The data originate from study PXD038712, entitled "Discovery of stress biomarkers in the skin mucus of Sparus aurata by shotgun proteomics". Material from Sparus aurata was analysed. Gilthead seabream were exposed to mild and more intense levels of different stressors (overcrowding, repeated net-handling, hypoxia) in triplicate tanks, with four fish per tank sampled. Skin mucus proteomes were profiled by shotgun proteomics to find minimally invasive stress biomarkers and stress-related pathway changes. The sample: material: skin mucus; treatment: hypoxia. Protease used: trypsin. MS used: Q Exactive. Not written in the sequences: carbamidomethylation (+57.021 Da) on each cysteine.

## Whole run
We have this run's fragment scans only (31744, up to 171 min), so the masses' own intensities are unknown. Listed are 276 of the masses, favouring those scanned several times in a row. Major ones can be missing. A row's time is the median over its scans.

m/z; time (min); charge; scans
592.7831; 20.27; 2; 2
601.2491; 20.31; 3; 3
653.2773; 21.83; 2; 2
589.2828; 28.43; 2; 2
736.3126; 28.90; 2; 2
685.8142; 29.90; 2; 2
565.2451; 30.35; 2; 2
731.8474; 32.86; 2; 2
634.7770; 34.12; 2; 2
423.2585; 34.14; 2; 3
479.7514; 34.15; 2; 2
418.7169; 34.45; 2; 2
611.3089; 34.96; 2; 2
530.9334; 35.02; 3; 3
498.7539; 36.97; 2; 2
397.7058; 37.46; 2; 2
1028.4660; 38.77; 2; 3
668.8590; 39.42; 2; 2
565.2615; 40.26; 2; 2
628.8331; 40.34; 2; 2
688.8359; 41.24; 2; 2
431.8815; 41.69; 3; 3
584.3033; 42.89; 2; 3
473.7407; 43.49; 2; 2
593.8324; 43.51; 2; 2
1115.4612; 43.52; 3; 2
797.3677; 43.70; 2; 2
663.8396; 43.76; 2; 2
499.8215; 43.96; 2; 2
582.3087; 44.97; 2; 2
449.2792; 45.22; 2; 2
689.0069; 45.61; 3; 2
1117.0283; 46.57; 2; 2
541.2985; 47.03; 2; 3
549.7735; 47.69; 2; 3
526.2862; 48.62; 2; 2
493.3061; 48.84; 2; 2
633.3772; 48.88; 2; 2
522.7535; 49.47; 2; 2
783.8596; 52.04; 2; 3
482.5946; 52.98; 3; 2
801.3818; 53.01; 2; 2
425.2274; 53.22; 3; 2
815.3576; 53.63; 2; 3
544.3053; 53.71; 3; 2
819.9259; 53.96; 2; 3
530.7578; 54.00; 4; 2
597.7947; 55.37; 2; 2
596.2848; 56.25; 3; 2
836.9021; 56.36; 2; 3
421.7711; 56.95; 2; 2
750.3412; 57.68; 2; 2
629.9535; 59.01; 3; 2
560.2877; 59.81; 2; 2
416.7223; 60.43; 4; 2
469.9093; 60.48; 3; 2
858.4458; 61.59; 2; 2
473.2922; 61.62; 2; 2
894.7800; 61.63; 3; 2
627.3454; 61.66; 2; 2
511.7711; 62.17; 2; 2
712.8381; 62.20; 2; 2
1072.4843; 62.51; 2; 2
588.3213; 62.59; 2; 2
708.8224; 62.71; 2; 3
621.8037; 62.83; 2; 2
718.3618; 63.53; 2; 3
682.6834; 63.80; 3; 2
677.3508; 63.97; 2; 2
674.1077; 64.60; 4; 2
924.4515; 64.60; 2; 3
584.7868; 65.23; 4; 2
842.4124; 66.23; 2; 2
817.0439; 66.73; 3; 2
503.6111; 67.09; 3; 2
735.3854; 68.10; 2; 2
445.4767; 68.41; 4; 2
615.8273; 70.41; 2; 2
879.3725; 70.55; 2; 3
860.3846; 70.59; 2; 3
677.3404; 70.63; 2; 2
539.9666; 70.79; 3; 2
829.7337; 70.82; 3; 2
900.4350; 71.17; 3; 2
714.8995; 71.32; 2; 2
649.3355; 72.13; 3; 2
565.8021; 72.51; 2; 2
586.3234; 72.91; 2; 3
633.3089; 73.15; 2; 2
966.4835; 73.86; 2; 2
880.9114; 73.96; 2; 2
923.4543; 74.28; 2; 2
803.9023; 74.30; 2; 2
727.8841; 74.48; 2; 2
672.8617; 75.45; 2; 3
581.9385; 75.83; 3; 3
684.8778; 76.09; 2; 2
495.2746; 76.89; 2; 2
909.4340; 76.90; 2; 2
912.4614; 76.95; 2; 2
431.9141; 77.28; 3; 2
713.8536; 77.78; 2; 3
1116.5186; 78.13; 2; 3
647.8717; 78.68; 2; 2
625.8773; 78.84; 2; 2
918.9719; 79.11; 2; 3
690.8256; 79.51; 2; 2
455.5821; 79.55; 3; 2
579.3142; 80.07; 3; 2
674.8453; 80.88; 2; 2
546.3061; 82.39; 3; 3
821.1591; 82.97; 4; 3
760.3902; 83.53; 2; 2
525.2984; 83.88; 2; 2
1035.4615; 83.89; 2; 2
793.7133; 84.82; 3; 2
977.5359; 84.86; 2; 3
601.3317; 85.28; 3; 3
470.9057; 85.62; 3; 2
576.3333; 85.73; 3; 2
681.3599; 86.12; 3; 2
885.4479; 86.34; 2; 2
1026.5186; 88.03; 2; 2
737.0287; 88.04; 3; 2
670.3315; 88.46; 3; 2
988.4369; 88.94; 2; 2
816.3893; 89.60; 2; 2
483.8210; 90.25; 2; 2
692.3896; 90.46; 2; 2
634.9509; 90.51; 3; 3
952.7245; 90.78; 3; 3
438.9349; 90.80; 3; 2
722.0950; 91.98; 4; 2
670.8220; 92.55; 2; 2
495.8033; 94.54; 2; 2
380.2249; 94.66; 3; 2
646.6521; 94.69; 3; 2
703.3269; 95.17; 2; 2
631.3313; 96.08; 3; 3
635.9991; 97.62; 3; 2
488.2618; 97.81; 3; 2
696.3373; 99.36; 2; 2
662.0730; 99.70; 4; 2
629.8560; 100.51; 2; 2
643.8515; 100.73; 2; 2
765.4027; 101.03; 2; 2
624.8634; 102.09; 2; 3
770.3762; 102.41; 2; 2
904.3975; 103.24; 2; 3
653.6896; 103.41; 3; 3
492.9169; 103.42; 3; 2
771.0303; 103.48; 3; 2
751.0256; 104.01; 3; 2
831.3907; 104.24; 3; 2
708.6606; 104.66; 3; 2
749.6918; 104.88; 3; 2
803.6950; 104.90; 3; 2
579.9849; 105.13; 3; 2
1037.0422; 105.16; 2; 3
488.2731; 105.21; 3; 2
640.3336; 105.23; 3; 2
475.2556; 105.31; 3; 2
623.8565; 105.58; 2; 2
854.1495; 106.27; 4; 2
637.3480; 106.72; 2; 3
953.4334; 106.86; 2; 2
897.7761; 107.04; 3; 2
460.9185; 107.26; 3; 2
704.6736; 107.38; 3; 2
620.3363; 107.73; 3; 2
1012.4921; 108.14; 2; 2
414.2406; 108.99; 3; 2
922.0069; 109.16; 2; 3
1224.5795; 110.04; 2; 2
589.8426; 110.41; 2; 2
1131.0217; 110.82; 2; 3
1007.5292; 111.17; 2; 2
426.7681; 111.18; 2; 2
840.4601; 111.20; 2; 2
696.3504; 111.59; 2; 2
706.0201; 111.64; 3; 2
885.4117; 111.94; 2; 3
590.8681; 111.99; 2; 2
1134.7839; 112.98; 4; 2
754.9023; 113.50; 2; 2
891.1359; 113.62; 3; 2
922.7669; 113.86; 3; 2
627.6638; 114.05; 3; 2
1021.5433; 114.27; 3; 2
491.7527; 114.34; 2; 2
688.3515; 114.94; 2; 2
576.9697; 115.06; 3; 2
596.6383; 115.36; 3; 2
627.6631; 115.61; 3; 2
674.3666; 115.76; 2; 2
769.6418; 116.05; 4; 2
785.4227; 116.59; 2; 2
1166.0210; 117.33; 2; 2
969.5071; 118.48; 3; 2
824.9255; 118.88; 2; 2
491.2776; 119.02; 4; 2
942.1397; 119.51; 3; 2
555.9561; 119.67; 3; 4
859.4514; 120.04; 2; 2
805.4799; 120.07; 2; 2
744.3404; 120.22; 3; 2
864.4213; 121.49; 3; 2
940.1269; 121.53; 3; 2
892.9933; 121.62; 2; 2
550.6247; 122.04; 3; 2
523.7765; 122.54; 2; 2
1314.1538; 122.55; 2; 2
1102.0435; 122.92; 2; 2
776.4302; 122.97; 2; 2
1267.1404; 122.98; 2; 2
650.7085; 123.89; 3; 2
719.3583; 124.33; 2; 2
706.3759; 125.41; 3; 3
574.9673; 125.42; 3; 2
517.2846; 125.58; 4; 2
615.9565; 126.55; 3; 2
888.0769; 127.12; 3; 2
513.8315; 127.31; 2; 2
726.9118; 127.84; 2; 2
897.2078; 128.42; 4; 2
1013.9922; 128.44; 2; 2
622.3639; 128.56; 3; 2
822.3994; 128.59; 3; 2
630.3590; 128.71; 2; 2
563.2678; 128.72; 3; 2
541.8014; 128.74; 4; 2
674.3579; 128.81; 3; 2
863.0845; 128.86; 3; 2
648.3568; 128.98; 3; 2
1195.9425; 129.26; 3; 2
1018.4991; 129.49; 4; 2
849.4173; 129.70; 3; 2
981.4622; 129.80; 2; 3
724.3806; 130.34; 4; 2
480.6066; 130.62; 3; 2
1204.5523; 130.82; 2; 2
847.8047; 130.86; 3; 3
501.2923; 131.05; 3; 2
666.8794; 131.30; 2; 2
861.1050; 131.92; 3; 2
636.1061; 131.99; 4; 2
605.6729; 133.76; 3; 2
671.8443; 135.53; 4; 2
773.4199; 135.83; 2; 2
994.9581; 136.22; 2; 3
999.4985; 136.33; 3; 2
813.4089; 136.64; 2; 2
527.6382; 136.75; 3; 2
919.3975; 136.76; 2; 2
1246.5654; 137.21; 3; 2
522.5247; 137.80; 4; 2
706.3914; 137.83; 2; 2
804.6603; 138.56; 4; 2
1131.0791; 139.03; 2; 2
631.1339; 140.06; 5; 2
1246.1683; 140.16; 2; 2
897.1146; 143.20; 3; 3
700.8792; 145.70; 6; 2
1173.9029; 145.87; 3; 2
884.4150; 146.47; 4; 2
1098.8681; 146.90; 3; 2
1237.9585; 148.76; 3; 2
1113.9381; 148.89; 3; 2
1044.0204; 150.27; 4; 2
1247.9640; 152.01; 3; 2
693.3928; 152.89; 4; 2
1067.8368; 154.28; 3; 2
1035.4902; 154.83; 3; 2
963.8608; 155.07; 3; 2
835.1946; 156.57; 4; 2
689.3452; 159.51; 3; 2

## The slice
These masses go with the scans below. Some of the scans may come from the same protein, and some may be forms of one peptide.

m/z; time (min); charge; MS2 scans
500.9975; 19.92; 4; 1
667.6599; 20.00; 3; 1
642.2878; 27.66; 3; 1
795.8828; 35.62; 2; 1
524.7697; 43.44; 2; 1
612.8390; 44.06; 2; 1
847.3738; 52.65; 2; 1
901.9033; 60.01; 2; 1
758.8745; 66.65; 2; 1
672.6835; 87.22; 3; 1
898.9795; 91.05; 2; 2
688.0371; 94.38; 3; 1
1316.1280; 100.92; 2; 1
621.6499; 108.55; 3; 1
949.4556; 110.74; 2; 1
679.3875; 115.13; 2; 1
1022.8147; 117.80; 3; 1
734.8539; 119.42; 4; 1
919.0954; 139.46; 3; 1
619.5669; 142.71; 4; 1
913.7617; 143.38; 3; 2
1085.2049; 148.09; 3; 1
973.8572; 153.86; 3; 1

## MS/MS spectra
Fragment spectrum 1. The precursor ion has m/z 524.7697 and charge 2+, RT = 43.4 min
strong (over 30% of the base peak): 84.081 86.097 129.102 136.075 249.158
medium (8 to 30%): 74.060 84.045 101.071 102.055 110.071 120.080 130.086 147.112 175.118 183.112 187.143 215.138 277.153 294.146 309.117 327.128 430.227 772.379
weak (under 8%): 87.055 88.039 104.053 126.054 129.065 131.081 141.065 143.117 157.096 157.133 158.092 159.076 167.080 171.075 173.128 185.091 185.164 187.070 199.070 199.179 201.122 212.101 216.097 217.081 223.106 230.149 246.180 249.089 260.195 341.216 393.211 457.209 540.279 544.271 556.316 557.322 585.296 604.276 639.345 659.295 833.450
Labelled peaks:
* 84.045 = imm. E-H2O
* 84.081 = imm. K-NH3
* 86.097 = imm. L/I
* 87.055 = imm. N
* 88.039 = imm. D
* 102.055 = imm. E
* 129.102 = y1-H2O
* 130.086 = y1-NH3
* 136.075 = imm. Y
* 147.112 = y1
* 249.158 = a2
* 277.153 = b2
* 327.128 = internal DNP
* 430.227 = y4
* 544.271 = y5
* 659.295 = y6
* 772.379 = y7
Suggested sequence: YLIDNPGEK (confident, 99%)

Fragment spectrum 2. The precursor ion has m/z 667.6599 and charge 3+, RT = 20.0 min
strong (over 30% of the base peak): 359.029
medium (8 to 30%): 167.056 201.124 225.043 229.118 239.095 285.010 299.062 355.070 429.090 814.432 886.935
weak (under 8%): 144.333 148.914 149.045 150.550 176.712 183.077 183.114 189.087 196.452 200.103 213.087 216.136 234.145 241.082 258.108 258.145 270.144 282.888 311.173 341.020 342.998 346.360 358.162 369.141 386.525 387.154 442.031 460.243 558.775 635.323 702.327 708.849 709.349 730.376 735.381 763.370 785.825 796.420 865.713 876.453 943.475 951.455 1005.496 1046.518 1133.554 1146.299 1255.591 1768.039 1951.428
Labelled peaks:
* 201.124 = a2
* 216.136 = y2-H2O
* 229.118 = b2
* 234.145 = y2
* 358.162 = b3
* 460.243 = y4
* 635.323 = y11-H2O 2+
* 708.849 = y12 2+
* 709.349 = y12 2+ M+1
* 796.420 = y7-H2O
* 814.432 = y7
* 886.935 = y15 2+
* 943.475 = y8
* 951.455 = y16 2+
Suggested sequence: VEEQVEESKEPEKPESK (confident, 99%)

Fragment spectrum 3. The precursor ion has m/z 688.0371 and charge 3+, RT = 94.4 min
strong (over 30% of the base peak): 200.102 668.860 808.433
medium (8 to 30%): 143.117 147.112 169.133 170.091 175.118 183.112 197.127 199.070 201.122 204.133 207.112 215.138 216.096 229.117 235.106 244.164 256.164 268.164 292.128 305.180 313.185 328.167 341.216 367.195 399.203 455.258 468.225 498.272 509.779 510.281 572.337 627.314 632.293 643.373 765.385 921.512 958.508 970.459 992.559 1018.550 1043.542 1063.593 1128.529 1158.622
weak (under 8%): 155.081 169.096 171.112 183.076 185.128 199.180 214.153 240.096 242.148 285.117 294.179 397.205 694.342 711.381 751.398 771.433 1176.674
Labelled peaks:
* 147.112 = y1
* 201.122 = a2
* 204.133 = y2
* 229.117 = b2
* 268.164 = internal AVP
* 294.179 = internal VPP
* 305.180 = y3
* 313.185 = y7-H2O 2+
* 328.167 = internal PVM
* 399.203 = internal PVMA
* 498.272 = internal PVMAV
* 572.337 = y6
* 627.314 = b6
* 643.373 = y7
* 668.860 = y14 2+
* 771.433 = y8
* 958.508 = y20-NH3 2+
* 1043.542 = y11
Suggested sequence: EVPVMAVPPVGSQQAPAVTGK (confident, 99%)

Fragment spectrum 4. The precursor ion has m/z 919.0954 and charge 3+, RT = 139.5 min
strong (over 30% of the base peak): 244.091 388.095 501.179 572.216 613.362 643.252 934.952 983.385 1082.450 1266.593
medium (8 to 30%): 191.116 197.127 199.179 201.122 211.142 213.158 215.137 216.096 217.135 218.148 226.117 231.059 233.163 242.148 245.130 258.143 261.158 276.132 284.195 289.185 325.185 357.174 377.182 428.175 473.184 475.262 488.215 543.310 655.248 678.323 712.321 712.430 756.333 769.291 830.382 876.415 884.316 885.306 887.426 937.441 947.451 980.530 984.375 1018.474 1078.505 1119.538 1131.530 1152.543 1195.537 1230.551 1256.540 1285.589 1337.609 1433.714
Labelled peaks:
* 191.116 = a2
* 258.143 = y2-H2O
* 276.132 = b3
* 830.382 = y17 2+
* 1018.474 = y10-H2O
* 1078.505 = b11-H2O
* 1230.551 = y12
Suggested sequence: AFGAGADFVM[Oxidation]LGGMLAGHSESGGETIEK (possible, 55%)

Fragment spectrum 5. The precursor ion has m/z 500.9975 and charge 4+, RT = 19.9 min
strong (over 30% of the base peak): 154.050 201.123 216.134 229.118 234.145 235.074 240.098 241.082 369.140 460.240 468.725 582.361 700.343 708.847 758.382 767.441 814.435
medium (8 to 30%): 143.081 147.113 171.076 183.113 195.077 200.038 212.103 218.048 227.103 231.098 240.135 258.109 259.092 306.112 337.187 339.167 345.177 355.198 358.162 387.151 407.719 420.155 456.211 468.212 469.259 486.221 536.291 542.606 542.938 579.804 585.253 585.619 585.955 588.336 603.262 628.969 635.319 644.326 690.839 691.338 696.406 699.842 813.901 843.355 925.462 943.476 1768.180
Same neutral mass as scan 2, at another charge and at about the same time. Shared peaks include that scan's b2, b3, y2, y4, y7, y8 and y12 2+.
Labelled peaks:
* 147.113 = y1
* 201.123 = a2
* 216.134 = y2-H2O
* 227.103 = internal EP
* 229.118 = b2
* 231.098 = internal EE-CO
* 234.145 = y2
* 240.098 = internal EQ-H2O
* 241.082 = internal EE-H2O
* 258.109 = internal EQ
* 259.092 = internal EE
* 337.187 = internal KEP-H2O
* 345.177 = y3-H2O
* 355.198 = internal KEP
* 358.162 = b3
* 369.140 = internal EEQ-H2O
* 387.151 = internal EEQ
* 407.719 = y7 2+
* 460.240 = y4
* 468.212 = b4-H2O
* 486.221 = b4
* 536.291 = y9 2+
* 579.804 = y10 2+
* 588.336 = y5
* 635.319 = y11-H2O 2+
* 644.326 = y11 2+
* 699.842 = y12-H2O 2+
* 708.847 = y12 2+
* 758.382 = y13 2+
* 813.901 = y14-NH3 2+
* 814.435 = y7
* 925.462 = y8-H2O
* 943.476 = y8
Suggested sequence: VEEQVEESKEPEKPESK (confident, 99%)
Apparently also in the isolation window: SM[Oxidation]ANPPAAVK (2+), giving b2 235.074, b3 306.112, b4 420.155, y6 582.361, y7 696.406, y8 767.441

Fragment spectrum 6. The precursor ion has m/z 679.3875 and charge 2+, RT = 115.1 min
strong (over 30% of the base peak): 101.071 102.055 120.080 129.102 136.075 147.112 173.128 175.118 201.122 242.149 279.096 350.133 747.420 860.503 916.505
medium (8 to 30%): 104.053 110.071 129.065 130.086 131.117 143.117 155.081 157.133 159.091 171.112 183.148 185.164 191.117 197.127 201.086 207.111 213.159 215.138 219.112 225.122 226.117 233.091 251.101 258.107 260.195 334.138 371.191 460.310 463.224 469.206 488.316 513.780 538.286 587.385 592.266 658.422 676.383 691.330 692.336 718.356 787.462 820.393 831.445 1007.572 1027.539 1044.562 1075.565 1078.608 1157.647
Labelled peaks:
* 101.071 = imm. Q
* 102.055 = imm. E
* 173.128 = a2
* 175.118 = y1
* 201.122 = b2
* 371.191 = internal LQE
* 488.316 = y4
* 513.780 = y9-H2O 2+
* 587.385 = y5
* 658.422 = y6
* 787.462 = y7
* 916.505 = y8
* 1027.539 = y9-NH3
* 1044.562 = y9
* 1157.647 = y10
Suggested sequence: TVLQEEAVSLLR (confident, 99%)

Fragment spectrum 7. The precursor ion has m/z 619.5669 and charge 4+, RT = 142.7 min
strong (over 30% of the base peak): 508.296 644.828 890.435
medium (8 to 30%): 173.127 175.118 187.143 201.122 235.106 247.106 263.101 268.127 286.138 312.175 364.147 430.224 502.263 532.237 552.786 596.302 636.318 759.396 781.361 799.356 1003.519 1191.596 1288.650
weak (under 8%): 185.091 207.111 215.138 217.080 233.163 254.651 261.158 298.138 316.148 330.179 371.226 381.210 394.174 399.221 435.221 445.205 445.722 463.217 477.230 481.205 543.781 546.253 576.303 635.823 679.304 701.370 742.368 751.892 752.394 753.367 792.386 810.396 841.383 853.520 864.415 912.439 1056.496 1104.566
Labelled peaks:
* 173.127 = a2
* 175.118 = y1
* 185.091 = internal PS
* 187.143 = internal TL-CO
* 201.122 = b2
* 207.111 = internal SF-CO
* 215.138 = internal TL
* 217.080 = internal TD
* 233.163 = internal FL-CO
* 235.106 = internal SF
* 254.651 = y4 2+
* 261.158 = internal FL
* 263.101 = internal DF
* 268.127 = internal PST-H2O
* 286.138 = internal PST
* 298.138 = b3-H2O
* 312.175 = y2
* 316.148 = b3
* 364.147 = internal TDF
* 399.221 = internal TLPS
* 430.224 = y11 3+
* 435.221 = a4
* 445.205 = b4-H2O
* 445.722 = y7 2+
* 463.217 = b4
* 477.230 = internal TDFL
* 502.263 = y8 2+
* 508.296 = y4
* 543.781 = y9-H2O 2+
* 552.786 = y9 2+
* 576.303 = b5
* 596.302 = y10 2+
* 635.823 = y11-H2O 2+
* 636.318 = y11-NH3 2+
* 644.828 = y11 2+
* 701.370 = y12 2+
* 742.368 = y6-NH3
* 751.892 = y13 2+
* 752.394 = y13 2+ M+1
* 759.396 = y6
* 792.386 = b7-H2O
* 810.396 = b7
* 890.435 = y7
* 1003.519 = y8
* 1056.496 = b9-H2O
* 1104.566 = y9
* 1191.596 = y10
* 1288.650 = y11
Suggested sequence: VTDFLSFYTLPSTIMNHPVHR (confident, 99%)

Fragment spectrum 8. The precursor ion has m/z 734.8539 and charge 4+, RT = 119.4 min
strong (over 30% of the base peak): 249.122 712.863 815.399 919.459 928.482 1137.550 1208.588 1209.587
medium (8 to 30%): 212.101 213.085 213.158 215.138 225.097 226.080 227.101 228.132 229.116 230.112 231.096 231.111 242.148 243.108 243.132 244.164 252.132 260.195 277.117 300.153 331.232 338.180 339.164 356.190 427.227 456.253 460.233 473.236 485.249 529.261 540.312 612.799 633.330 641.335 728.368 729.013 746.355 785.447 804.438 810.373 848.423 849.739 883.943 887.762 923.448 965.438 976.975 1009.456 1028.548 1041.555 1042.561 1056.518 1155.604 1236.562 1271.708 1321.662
Labelled peaks:
* 228.132 = internal AGV
* 243.108 = internal NGA
* 249.122 = a2
* 277.117 = b2
* 338.180 = y2
* 356.190 = internal LNGA
* 460.233 = y8 2+
* 473.236 = b4-H2O
* 712.863 = y13 2+
* 848.423 = y16 2+
* 849.739 = y23 3+
* 883.943 = y17 2+
* 919.459 = y8
* 976.975 = y18 2+
* 1056.518 = y9
Suggested sequence: EFLTQNNHWAGVDPATVHPELNGAYR (probable, 90%)

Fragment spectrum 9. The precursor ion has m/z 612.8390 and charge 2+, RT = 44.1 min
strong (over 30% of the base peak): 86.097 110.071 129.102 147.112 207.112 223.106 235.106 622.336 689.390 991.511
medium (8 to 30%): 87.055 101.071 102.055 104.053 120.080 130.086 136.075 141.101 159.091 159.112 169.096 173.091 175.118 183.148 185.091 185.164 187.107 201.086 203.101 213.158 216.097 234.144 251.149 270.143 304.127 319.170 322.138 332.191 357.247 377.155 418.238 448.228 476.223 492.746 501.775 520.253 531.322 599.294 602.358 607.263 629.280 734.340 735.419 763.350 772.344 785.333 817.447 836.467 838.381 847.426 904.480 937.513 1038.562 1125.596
Labelled peaks:
* 86.097 = imm. L/I
* 129.102 = y1-H2O
* 130.086 = y1-NH3
* 147.112 = y1
* 159.112 = a2
* 169.096 = b2-H2O
* 187.107 = b2
* 234.144 = y2
* 270.143 = b3-H2O
* 622.336 = y6
* 735.419 = y7
* 836.467 = y8
* 937.513 = y9
* 1038.562 = y10
* 1125.596 = y11
Suggested sequence: VSTTTLSTSLSK (confident, 99%)

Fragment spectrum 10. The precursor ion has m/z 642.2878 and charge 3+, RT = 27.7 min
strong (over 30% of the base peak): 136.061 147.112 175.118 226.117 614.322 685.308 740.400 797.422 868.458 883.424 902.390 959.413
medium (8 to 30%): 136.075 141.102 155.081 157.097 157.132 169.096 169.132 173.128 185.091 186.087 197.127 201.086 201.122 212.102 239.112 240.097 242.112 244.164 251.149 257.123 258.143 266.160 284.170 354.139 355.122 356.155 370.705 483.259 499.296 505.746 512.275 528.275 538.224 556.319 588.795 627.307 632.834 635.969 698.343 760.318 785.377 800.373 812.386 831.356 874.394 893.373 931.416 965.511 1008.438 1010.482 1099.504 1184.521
Labelled peaks:
* 147.112 = y1
* 239.112 = b2-H2O
* 240.097 = b2-NH3
* 242.112 = internal SPG
* 257.123 = b2
* 266.160 = y2-H2O
* 284.170 = y2
* 354.139 = b3-H2O
* 355.122 = b3-NH3
* 356.155 = internal PGSN
* 512.275 = y4
* 538.224 = b5-H2O
* 627.307 = y5
* 685.308 = y13 2+
* 698.343 = y6
* 812.386 = y7
* 883.424 = y8
* 893.373 = b9-H2O
Suggested sequence: QQDPSPGSNMANADVEHK (confident, 99%)

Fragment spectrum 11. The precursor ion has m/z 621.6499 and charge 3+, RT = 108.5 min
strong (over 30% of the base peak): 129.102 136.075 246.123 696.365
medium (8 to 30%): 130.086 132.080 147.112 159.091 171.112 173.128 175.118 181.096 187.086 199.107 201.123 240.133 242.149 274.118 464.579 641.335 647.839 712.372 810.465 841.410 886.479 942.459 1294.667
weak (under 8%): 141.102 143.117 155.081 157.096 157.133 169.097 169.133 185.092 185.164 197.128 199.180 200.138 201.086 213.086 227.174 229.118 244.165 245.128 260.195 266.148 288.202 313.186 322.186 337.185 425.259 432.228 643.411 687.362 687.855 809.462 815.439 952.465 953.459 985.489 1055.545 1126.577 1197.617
Labelled peaks:
* 159.091 = imm. W
* 175.118 = y1
* 240.133 = internal PAA
* 246.123 = a2
* 266.148 = internal PPA
* 274.118 = b2
* 288.202 = y2
* 337.185 = internal PPAA
* 425.259 = y3
* 641.335 = y5
* 647.839 = y12 2+
* 687.362 = y13-H2O 2+
* 687.855 = y13-NH3 2+
* 696.365 = y13 2+
* 712.372 = y6
* 841.410 = y7
* 942.459 = y8
* 1055.545 = y9
* 1126.577 = y10
* 1197.617 = y11
* 1294.667 = y12
Suggested sequence: SWPTPPAALTEASEHLR (confident, 99%)

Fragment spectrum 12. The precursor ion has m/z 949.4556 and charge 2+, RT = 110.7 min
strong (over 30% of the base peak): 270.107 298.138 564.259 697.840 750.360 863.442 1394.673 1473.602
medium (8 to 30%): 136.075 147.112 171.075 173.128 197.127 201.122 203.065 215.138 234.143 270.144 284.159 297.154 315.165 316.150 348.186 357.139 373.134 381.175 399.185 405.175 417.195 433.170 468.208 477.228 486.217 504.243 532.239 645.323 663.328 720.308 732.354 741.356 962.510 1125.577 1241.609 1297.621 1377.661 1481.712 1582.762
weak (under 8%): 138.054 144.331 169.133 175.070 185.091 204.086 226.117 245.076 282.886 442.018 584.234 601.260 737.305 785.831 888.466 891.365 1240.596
Labelled peaks:
* 136.075 = imm. Y
* 147.112 = y1
* 173.128 = internal SI-CO
* 175.070 = a2
* 185.091 = internal SP
* 197.127 = internal IT-H2O
* 201.122 = internal SI
* 203.065 = b2
* 215.138 = internal IT
* 234.143 = y2
* 270.107 = internal PGD
* 298.138 = b3-H2O
* 316.150 = b3
* 348.186 = y3
* 357.139 = internal SPGD
* 399.185 = b4-H2O
* 417.195 = b4
* 433.170 = internal PGDY
* 477.228 = y4
* 486.217 = b5-H2O
* 532.239 = internal PGDYV
* 564.259 = y5
* 645.323 = y6-H2O
* 663.328 = y6
* 697.840 = y13 2+
* 732.354 = y7-H2O
* 741.356 = y14 2+
* 750.360 = y7
* 863.442 = y8
* 962.510 = y9
* 1125.577 = y10
* 1240.596 = y11
* 1241.609 = y11 M+1
* 1297.621 = y12
* 1394.673 = y13
* 1481.712 = y14
* 1582.762 = y15
Suggested sequence: DSITSPGDYVLSVSENSK (confident, 99%)

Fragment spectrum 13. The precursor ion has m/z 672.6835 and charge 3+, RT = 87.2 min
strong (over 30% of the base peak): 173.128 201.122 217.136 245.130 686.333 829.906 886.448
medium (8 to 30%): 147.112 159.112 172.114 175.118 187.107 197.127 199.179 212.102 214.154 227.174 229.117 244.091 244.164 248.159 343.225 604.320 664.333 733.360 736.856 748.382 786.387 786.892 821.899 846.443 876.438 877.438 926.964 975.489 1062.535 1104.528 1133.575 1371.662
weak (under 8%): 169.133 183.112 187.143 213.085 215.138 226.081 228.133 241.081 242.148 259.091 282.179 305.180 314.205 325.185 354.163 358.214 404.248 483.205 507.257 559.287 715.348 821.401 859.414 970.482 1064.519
Labelled peaks:
* 147.112 = y1
* 159.112 = internal SV-CO
* 187.107 = internal SV
* 199.179 = internal LL-CO
* 212.102 = internal PN
* 213.085 = internal PD
* 217.136 = a2
* 227.174 = internal LL
* 244.091 = internal DQ
* 245.130 = b2
* 248.159 = y2
* 358.214 = b3
* 507.257 = y4
* 686.333 = y12 2+
* 736.856 = y13 2+
* 786.387 = y14 2+
* 786.892 = y14 2+ M+1
* 821.401 = y15-NH3 2+
* 821.899 = y15-NH3 2+ M+1
* 829.906 = y15 2+
* 877.438 = y16-H2O 2+
* 886.448 = y16 2+
* 1371.662 = y12
Suggested sequence: MLLSVTPNVRPDADQMTK (probable, 90%)
Apparently also in the isolation window: TVLMNPNIASVQTNEVGTK (3+), giving b2 201.122, y3 305.180, b3 314.205, y4 404.248, b5 559.287, y7 748.382, y8 876.438, y10 1062.535, y11 1133.575

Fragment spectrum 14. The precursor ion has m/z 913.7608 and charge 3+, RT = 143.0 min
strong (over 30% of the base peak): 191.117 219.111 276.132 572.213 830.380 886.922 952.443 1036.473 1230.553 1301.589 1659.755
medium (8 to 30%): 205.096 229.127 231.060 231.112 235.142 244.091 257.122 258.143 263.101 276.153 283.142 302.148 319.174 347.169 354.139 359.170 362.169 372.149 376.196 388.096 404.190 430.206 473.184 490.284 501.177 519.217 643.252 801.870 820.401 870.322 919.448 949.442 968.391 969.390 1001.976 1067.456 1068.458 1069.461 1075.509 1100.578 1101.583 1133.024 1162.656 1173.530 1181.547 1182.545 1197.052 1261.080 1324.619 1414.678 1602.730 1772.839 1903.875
Labelled peaks:
* 191.117 = a2
* 205.096 = internal FG
* 219.111 = b2
* 244.091 = internal GAD
* 257.122 = internal GAGA
* 258.143 = y2-H2O
* 263.101 = internal DF
* 276.132 = b3
* 276.153 = y2
* 319.174 = a4
* 347.169 = b4
* 354.139 = internal HSE
* 359.170 = internal MLGG
* 362.169 = internal DFV
* 376.196 = a5
* 404.190 = b5
* 490.284 = y4
* 801.870 = y16 2+
* 820.401 = y8
* 830.380 = y17 2+
* 886.922 = y18 2+
* 949.442 = y9
* 952.443 = y19 2+
* 1001.976 = y20 2+
* 1036.473 = y10
* 1075.509 = y21 2+
* 1133.024 = y22 2+
* 1173.530 = y11
* 1197.052 = y24 2+
* 1230.553 = y12
* 1261.080 = y26 2+
* 1301.589 = y13
* 1414.678 = y14
* 1602.730 = y16
* 1659.755 = y17
* 1772.839 = y18
* 1903.875 = y19
Suggested sequence: AFGAGADFVMLGGMLAGHSESGGETIEK (confident, 99%)

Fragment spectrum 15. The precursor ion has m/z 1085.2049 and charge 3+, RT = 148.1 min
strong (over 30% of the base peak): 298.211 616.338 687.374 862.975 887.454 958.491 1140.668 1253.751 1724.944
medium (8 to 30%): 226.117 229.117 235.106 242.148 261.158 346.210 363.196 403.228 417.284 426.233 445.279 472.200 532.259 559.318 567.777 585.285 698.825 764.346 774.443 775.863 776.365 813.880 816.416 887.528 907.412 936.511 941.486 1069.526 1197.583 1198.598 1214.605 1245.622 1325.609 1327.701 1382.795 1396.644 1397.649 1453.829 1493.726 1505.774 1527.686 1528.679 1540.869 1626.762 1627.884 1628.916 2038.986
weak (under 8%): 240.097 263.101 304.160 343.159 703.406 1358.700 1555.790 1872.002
Labelled peaks:
* 235.106 = a2
* 263.101 = b2
* 304.160 = y2
* 343.159 = internal AAEA
* 403.228 = y3
* 426.233 = internal PSIQ
* 559.318 = y5
* 616.338 = y6
* 687.374 = y7
* 698.825 = b13 2+
* 764.346 = b14 2+
* 813.880 = b15 2+
* 816.416 = y8
* 887.454 = y9
* 958.491 = y10
* 1069.526 = y11-NH3
* 1197.583 = y12-NH3
* 1214.605 = y12
* 1325.609 = b12
* 1327.701 = y13
* 1396.644 = b13
* 1397.649 = b13 M+1
* 1527.686 = b14
* 1528.679 = b14 M+1
* 1555.790 = y15
* 1626.762 = b15
* 2038.986 = b19
Suggested sequence: DFPSIQAVHSQDAMVADLLQQAAEAGGVVER with an M+1 precursor (confident, 99%)

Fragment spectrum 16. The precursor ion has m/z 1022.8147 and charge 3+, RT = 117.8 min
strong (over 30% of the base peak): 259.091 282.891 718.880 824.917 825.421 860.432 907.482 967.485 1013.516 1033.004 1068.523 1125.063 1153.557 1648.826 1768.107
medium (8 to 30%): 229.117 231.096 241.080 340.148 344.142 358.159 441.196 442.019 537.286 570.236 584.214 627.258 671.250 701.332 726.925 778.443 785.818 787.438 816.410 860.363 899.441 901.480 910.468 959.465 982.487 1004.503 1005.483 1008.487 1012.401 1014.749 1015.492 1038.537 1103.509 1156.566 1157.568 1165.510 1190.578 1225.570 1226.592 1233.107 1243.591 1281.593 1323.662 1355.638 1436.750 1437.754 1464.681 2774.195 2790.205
Labelled peaks:
* 229.117 = internal EV
* 231.096 = a2
* 241.080 = b2-H2O
* 259.091 = b2
* 340.148 = b3-H2O
* 344.142 = internal VED
* 358.159 = b3
* 584.214 = b5-H2O
* 671.250 = b6-H2O
* 718.880 = y14 2+
* 787.438 = y8
* 816.410 = y16-NH3 2+
* 824.917 = y16 2+
* 825.421 = y16 2+ M+1
* 860.432 = y17 2+
* 901.480 = y9
* 967.485 = y19 2+
* 1033.004 = y20 2+
* 1038.537 = y10
* 1068.523 = y21 2+
* 1125.063 = y22 2+
* 1153.557 = y11
* 1233.107 = y24 2+
* 1323.662 = y13
* 1436.750 = y14
* 1437.754 = y14 M+1
* 1648.826 = y16
Suggested sequence: EEVEDSELAMDVAPDLGIDHNATAVAAQR (confident, 99%)

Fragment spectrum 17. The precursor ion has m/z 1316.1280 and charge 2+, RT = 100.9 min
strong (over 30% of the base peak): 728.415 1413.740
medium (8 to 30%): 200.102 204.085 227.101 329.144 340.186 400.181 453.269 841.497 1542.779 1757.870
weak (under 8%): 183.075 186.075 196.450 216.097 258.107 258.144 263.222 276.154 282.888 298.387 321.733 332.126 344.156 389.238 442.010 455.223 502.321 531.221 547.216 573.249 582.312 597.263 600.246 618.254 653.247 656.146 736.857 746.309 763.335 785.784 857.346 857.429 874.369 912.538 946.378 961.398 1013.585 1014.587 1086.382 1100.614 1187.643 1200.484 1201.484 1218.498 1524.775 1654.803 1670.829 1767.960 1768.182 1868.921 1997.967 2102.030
Labelled peaks:
* 183.075 = b2-NH3
* 200.102 = b2
* 216.097 = internal SQ
* 227.101 = internal EP
* 258.107 = internal QE
* 258.144 = y2-H2O
* 276.154 = y2
* 329.144 = b3
* 332.126 = internal EAM
* 340.186 = internal LPE
* 344.156 = internal SQQ
* 389.238 = y3
* 400.181 = b4
* 453.269 = internal LPEL
* 502.321 = y4
* 531.221 = b5
* 573.249 = internal PESSTA
* 582.312 = internal PELLE
* 600.246 = b6-H2O
* 618.254 = b6
* 728.415 = y6
* 746.309 = b7
* 841.497 = y7
* 857.346 = b8-NH3
* 874.369 = b8
* 912.538 = y8
* 961.398 = b9
* 1013.585 = y9
* 1100.614 = y10
* 1187.643 = y11
* 1200.484 = b11-H2O
* 1201.484 = b11-H2O M+1
* 1218.498 = b11
* 1413.740 = y13
* 1524.775 = y14-H2O
* 1542.779 = y14
* 1670.829 = y15
* 1757.870 = y16
Suggested sequence: AQEAMSQQSQEPESSTALPELLEK (confident, 99%)

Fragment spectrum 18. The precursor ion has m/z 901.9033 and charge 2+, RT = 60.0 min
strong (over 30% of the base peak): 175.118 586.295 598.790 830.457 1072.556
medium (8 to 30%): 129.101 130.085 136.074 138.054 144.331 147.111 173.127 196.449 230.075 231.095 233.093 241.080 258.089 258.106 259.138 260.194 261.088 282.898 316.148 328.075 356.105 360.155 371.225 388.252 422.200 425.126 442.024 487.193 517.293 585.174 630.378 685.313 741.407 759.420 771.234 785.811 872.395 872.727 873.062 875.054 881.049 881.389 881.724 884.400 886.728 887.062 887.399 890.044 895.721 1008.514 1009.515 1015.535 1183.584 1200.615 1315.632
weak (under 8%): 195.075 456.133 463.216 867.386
Labelled peaks:
* 129.101 = y1-H2O
* 130.085 = y1-NH3
* 147.111 = y1
* 231.095 = a2
* 241.080 = b2-H2O
* 260.194 = y2
* 356.105 = b3-H2O
* 371.225 = y3-NH3
* 388.252 = y3
* 517.293 = y4
* 585.174 = b5-H2O
* 630.378 = y5
* 741.407 = y6-H2O
* 759.420 = y6
* 771.234 = b7-NH3
* 830.457 = y7
* 1015.535 = y9
* 1072.556 = y10
* 1183.584 = y11-NH3
* 1200.615 = y11
* 1315.632 = y12
Suggested sequence: EEDNDQGNAAELEQLK (confident, 99%)

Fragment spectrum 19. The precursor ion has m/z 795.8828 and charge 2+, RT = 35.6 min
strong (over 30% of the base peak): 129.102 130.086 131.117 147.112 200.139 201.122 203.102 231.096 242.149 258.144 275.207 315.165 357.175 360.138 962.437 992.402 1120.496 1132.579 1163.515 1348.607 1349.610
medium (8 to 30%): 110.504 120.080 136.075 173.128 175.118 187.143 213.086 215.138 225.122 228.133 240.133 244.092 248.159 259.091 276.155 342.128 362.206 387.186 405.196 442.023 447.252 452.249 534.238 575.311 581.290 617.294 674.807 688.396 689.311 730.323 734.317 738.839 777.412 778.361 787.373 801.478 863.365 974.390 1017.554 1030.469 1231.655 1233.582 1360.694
Labelled peaks:
* 129.102 = y1-H2O
* 130.086 = y1-NH3
* 147.112 = y1
* 173.128 = a2
* 201.122 = b2
* 248.159 = y2
* 315.165 = b3
* 787.373 = precursor-NH3 2+
* 962.437 = y9
* 1163.515 = y11
Suggested sequence: SINISNPGSQSEETK (probable, 90%)
Apparently also in the isolation window: LQDLKEEAEEEEK (2+), giving b2 242.149, y2 276.155, b3 357.175, y3 405.196, y4 534.238, y6 734.317, y7 863.365, y8 992.402, y9 1120.496, y10 1233.582, y11 1348.607

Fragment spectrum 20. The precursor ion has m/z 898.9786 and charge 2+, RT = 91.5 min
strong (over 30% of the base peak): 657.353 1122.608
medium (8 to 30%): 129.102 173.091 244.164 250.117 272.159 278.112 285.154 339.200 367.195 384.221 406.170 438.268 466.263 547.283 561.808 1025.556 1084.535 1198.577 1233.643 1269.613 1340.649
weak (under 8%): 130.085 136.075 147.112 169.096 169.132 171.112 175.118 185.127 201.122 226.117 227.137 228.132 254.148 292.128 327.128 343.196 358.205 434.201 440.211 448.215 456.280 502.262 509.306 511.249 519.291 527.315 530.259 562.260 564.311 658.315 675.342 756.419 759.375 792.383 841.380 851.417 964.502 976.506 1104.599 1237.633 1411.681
Labelled peaks:
* 129.102 = a2
* 130.085 = y1-NH3
* 136.075 = imm. Y
* 147.112 = y1
* 171.112 = internal GI
* 173.091 = internal TA
* 185.127 = internal LA
* 201.122 = y2-NH3
* 226.117 = internal QP
* 228.132 = internal IN
* 250.117 = internal NY-CO
* 254.148 = internal VPG
* 272.159 = internal TAV
* 278.112 = internal NY
* 285.154 = internal GIN
* 292.128 = internal YQ
* 327.128 = internal PGGD
* 367.195 = b4-NH3
* 384.221 = b4
* 406.170 = internal NYQ
* 440.211 = internal PGGDL
* 448.215 = internal GINY
* 466.263 = internal PPTAV
* 511.249 = internal PGGDLA
* 519.291 = a5
* 530.259 = b5-NH3
* 547.283 = b5
* 561.808 = y12 2+
* 657.353 = y7
* 658.315 = b6-NH3
* 675.342 = b6
* 756.419 = y8
* 1025.556 = y11
* 1104.599 = y12-H2O
* 1122.608 = y12
* 1233.643 = y13-NH3
Suggested sequence: VGINYQPPTAVPGGDLAK (probable, 90%)

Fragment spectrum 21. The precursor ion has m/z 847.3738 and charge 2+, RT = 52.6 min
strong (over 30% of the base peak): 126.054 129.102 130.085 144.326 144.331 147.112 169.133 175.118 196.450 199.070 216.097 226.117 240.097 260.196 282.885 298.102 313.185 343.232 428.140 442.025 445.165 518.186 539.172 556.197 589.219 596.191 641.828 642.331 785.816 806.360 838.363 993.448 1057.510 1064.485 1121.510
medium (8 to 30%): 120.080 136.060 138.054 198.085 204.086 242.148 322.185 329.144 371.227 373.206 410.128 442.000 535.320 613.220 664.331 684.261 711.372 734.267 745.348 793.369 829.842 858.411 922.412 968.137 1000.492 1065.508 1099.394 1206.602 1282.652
Labelled peaks:
* 129.102 = y1-H2O
* 130.085 = y1-NH3
* 147.112 = y1
* 198.085 = b2-H2O
* 199.070 = b2-NH3
* 216.097 = b2
* 260.196 = y2
* 329.144 = internal GAAE
* 371.227 = y3-NH3
* 428.140 = b4-NH3
* 445.165 = b4
* 556.197 = b5-NH3
* 613.220 = b6-NH3
* 664.331 = y5
* 793.369 = y6
* 838.363 = precursor-H2O 2+
* 858.411 = y7-CH4SO
* 922.412 = y7
* 993.448 = y8
* 1000.492 = y9-CH4SO
* 1057.510 = y10-CH4SO
* 1064.485 = y9
* 1121.510 = y10
Suggested sequence: QSDNQGAAEEM[Oxidation]EQLK (confident, 99%)

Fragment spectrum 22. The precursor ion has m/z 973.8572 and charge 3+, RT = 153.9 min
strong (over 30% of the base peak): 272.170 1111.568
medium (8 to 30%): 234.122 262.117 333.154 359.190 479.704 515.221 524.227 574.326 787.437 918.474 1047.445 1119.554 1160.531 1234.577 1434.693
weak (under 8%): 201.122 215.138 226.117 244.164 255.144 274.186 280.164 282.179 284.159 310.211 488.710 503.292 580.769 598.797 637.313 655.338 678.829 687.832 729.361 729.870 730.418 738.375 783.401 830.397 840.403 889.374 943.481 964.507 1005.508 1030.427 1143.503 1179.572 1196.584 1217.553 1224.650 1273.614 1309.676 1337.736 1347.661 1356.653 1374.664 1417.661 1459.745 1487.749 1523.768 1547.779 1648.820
Labelled peaks:
* 215.138 = internal TL
* 234.122 = a2
* 255.144 = y2-NH3
* 262.117 = b2
* 272.170 = y2
* 282.179 = internal IPA
* 333.154 = b3
* 830.397 = y7
* 943.481 = y8
* 1111.568 = y10
* 1179.572 = b11-NH3
* 1196.584 = b11
* 1224.650 = y11
* 1309.676 = b12
* 1337.736 = y12
Suggested sequence: NFATNTLGTYILTTALIPALTNVEDPR (probable, 90%)
Apparently also in the isolation window: CSRDELGASAILTISLDNSMGGVATQVR (3+), giving y2 274.186, y4 503.292, y5 574.326, y7 730.418, y8 787.437, b8 889.374, y9 918.474, y10 1005.508, b10 1047.445, y11 1119.554, b11 1160.531, y12 1234.577, b12 1273.614, y13 1347.661, b13 1374.664, y14 1434.693, b14 1487.749, y15 1547.779, y16 1648.820

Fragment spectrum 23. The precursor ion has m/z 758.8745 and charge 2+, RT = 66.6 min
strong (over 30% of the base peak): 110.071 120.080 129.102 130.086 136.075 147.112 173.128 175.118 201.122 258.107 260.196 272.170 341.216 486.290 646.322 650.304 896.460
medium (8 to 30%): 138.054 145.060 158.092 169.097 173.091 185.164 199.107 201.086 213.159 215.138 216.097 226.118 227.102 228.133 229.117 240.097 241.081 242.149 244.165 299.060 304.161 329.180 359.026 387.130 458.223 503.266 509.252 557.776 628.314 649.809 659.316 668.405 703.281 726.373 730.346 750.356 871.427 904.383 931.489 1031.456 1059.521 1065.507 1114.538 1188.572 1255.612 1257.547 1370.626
Labelled peaks:
* 110.071 = imm. H
* 129.102 = y1-H2O
* 130.086 = y1-NH3
* 136.075 = imm. Y
* 147.112 = y1
* 173.128 = a2
* 199.107 = internal PE-CO
* 201.122 = b2
* 227.102 = internal PE
* 240.097 = internal QE-H2O
* 242.149 = internal LQ
* 258.107 = internal QE
* 260.196 = y2
* 329.180 = b3
* 387.130 = internal CPE
* 458.223 = b4
* 486.290 = y4
* 628.314 = y5-H2O
* 646.322 = y5
* 649.809 = y10-H2O 2+
* 650.304 = y10-NH3 2+
* 750.356 = precursor-NH3 2+
* 871.427 = b7
* 896.460 = y7
* 1031.456 = b8
* 1059.521 = y8
* 1188.572 = y9
* 1257.547 = b10
* 1370.626 = b11
Suggested sequence: SLQEYHICPELK (confident, 99%)

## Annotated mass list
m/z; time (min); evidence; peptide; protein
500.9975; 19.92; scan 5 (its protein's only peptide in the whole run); VEEQVEESKEPEKPESK; CCAR1 (rests on one peptide)
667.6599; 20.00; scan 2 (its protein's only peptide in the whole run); VEEQVEESKEPEKPESK; CCAR1 (rests on one peptide)
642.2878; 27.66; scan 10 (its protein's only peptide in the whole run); QQDPSPGSNMANADVEHK; CBFB (rests on one peptide)
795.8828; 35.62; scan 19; SINISNPGSQSEETK; SCYL2
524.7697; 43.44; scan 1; YLIDNPGEK; CPSF2
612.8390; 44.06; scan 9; VSTTTLSTSLSK; CGNL1
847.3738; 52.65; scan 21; QSDNQGAAEEM[Oxidation]EQLK; RRBP1
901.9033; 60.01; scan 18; EEDNDQGNAAELEQLK; RRBP1
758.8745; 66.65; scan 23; SLQEYHICPELK; efcab7
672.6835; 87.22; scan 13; MLLSVTPNVRPDADQMTK; SCYL2
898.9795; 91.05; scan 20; VGINYQPPTAVPGGDLAK; tuba5
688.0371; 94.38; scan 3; EVPVMAVPPVGSQQAPAVTGK; RRBP1
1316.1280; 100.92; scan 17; AQEAMSQQSQEPESSTALPELLEK; RRBP1
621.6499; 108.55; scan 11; SWPTPPAALTEASEHLR; MYO1C
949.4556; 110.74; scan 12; DSITSPGDYVLSVSENSK; CRK
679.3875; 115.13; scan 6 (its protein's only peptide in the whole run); TVLQEEAVSLLR; VPS11 (rests on one peptide)
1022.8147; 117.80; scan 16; EEVEDSELAMDVAPDLGIDHNATAVAAQR; CPSF2
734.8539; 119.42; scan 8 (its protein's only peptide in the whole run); EFLTQNNHWAGVDPATVHPELNGAYR; CTBP1 (rests on one peptide)
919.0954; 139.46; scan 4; AFGAGADFVM[Oxidation]LGGMLAGHSESGGETIEK (uncertain); GMPR2, if the peptide is right
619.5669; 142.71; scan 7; VTDFLSFYTLPSTIMNHPVHR; NMT1
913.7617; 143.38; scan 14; AFGAGADFVMLGGMLAGHSESGGETIEK; GMPR2
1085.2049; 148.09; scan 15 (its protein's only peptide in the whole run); DFPSIQAVHSQDAMVADLLQQAAEAGGVVER with an M+1 precursor; CTCF (rests on one peptide)
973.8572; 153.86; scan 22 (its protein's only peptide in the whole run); NFATNTLGTYILTTALIPALTNVEDPR; Dehydrogenase/reductase (SDR family) member 12 (A0A671XD08) (rests on one peptide)

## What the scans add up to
- Scans 1 and 16: 2 peptides of Cleavage and polyadenylation specificity factor subunit 2 (CPSF2, A0A671TW40). These scans cover residues 367-375 and 654-682 of its 787 residues.
- Scans 3, 17, 18 and 21: 4 peptides of Ribosome binding protein 1a (RRBP1, A0A671YV38). These scans cover residues 265-285, 630-645, 794-817 and 905-919 of its 1092 residues.
- Scans 13 and 19: 2 peptides of SCY1 like pseudokinase 2 (SCYL2, A0A671VR99). These scans cover residues 308-325 and 628-642 of its 922 residues.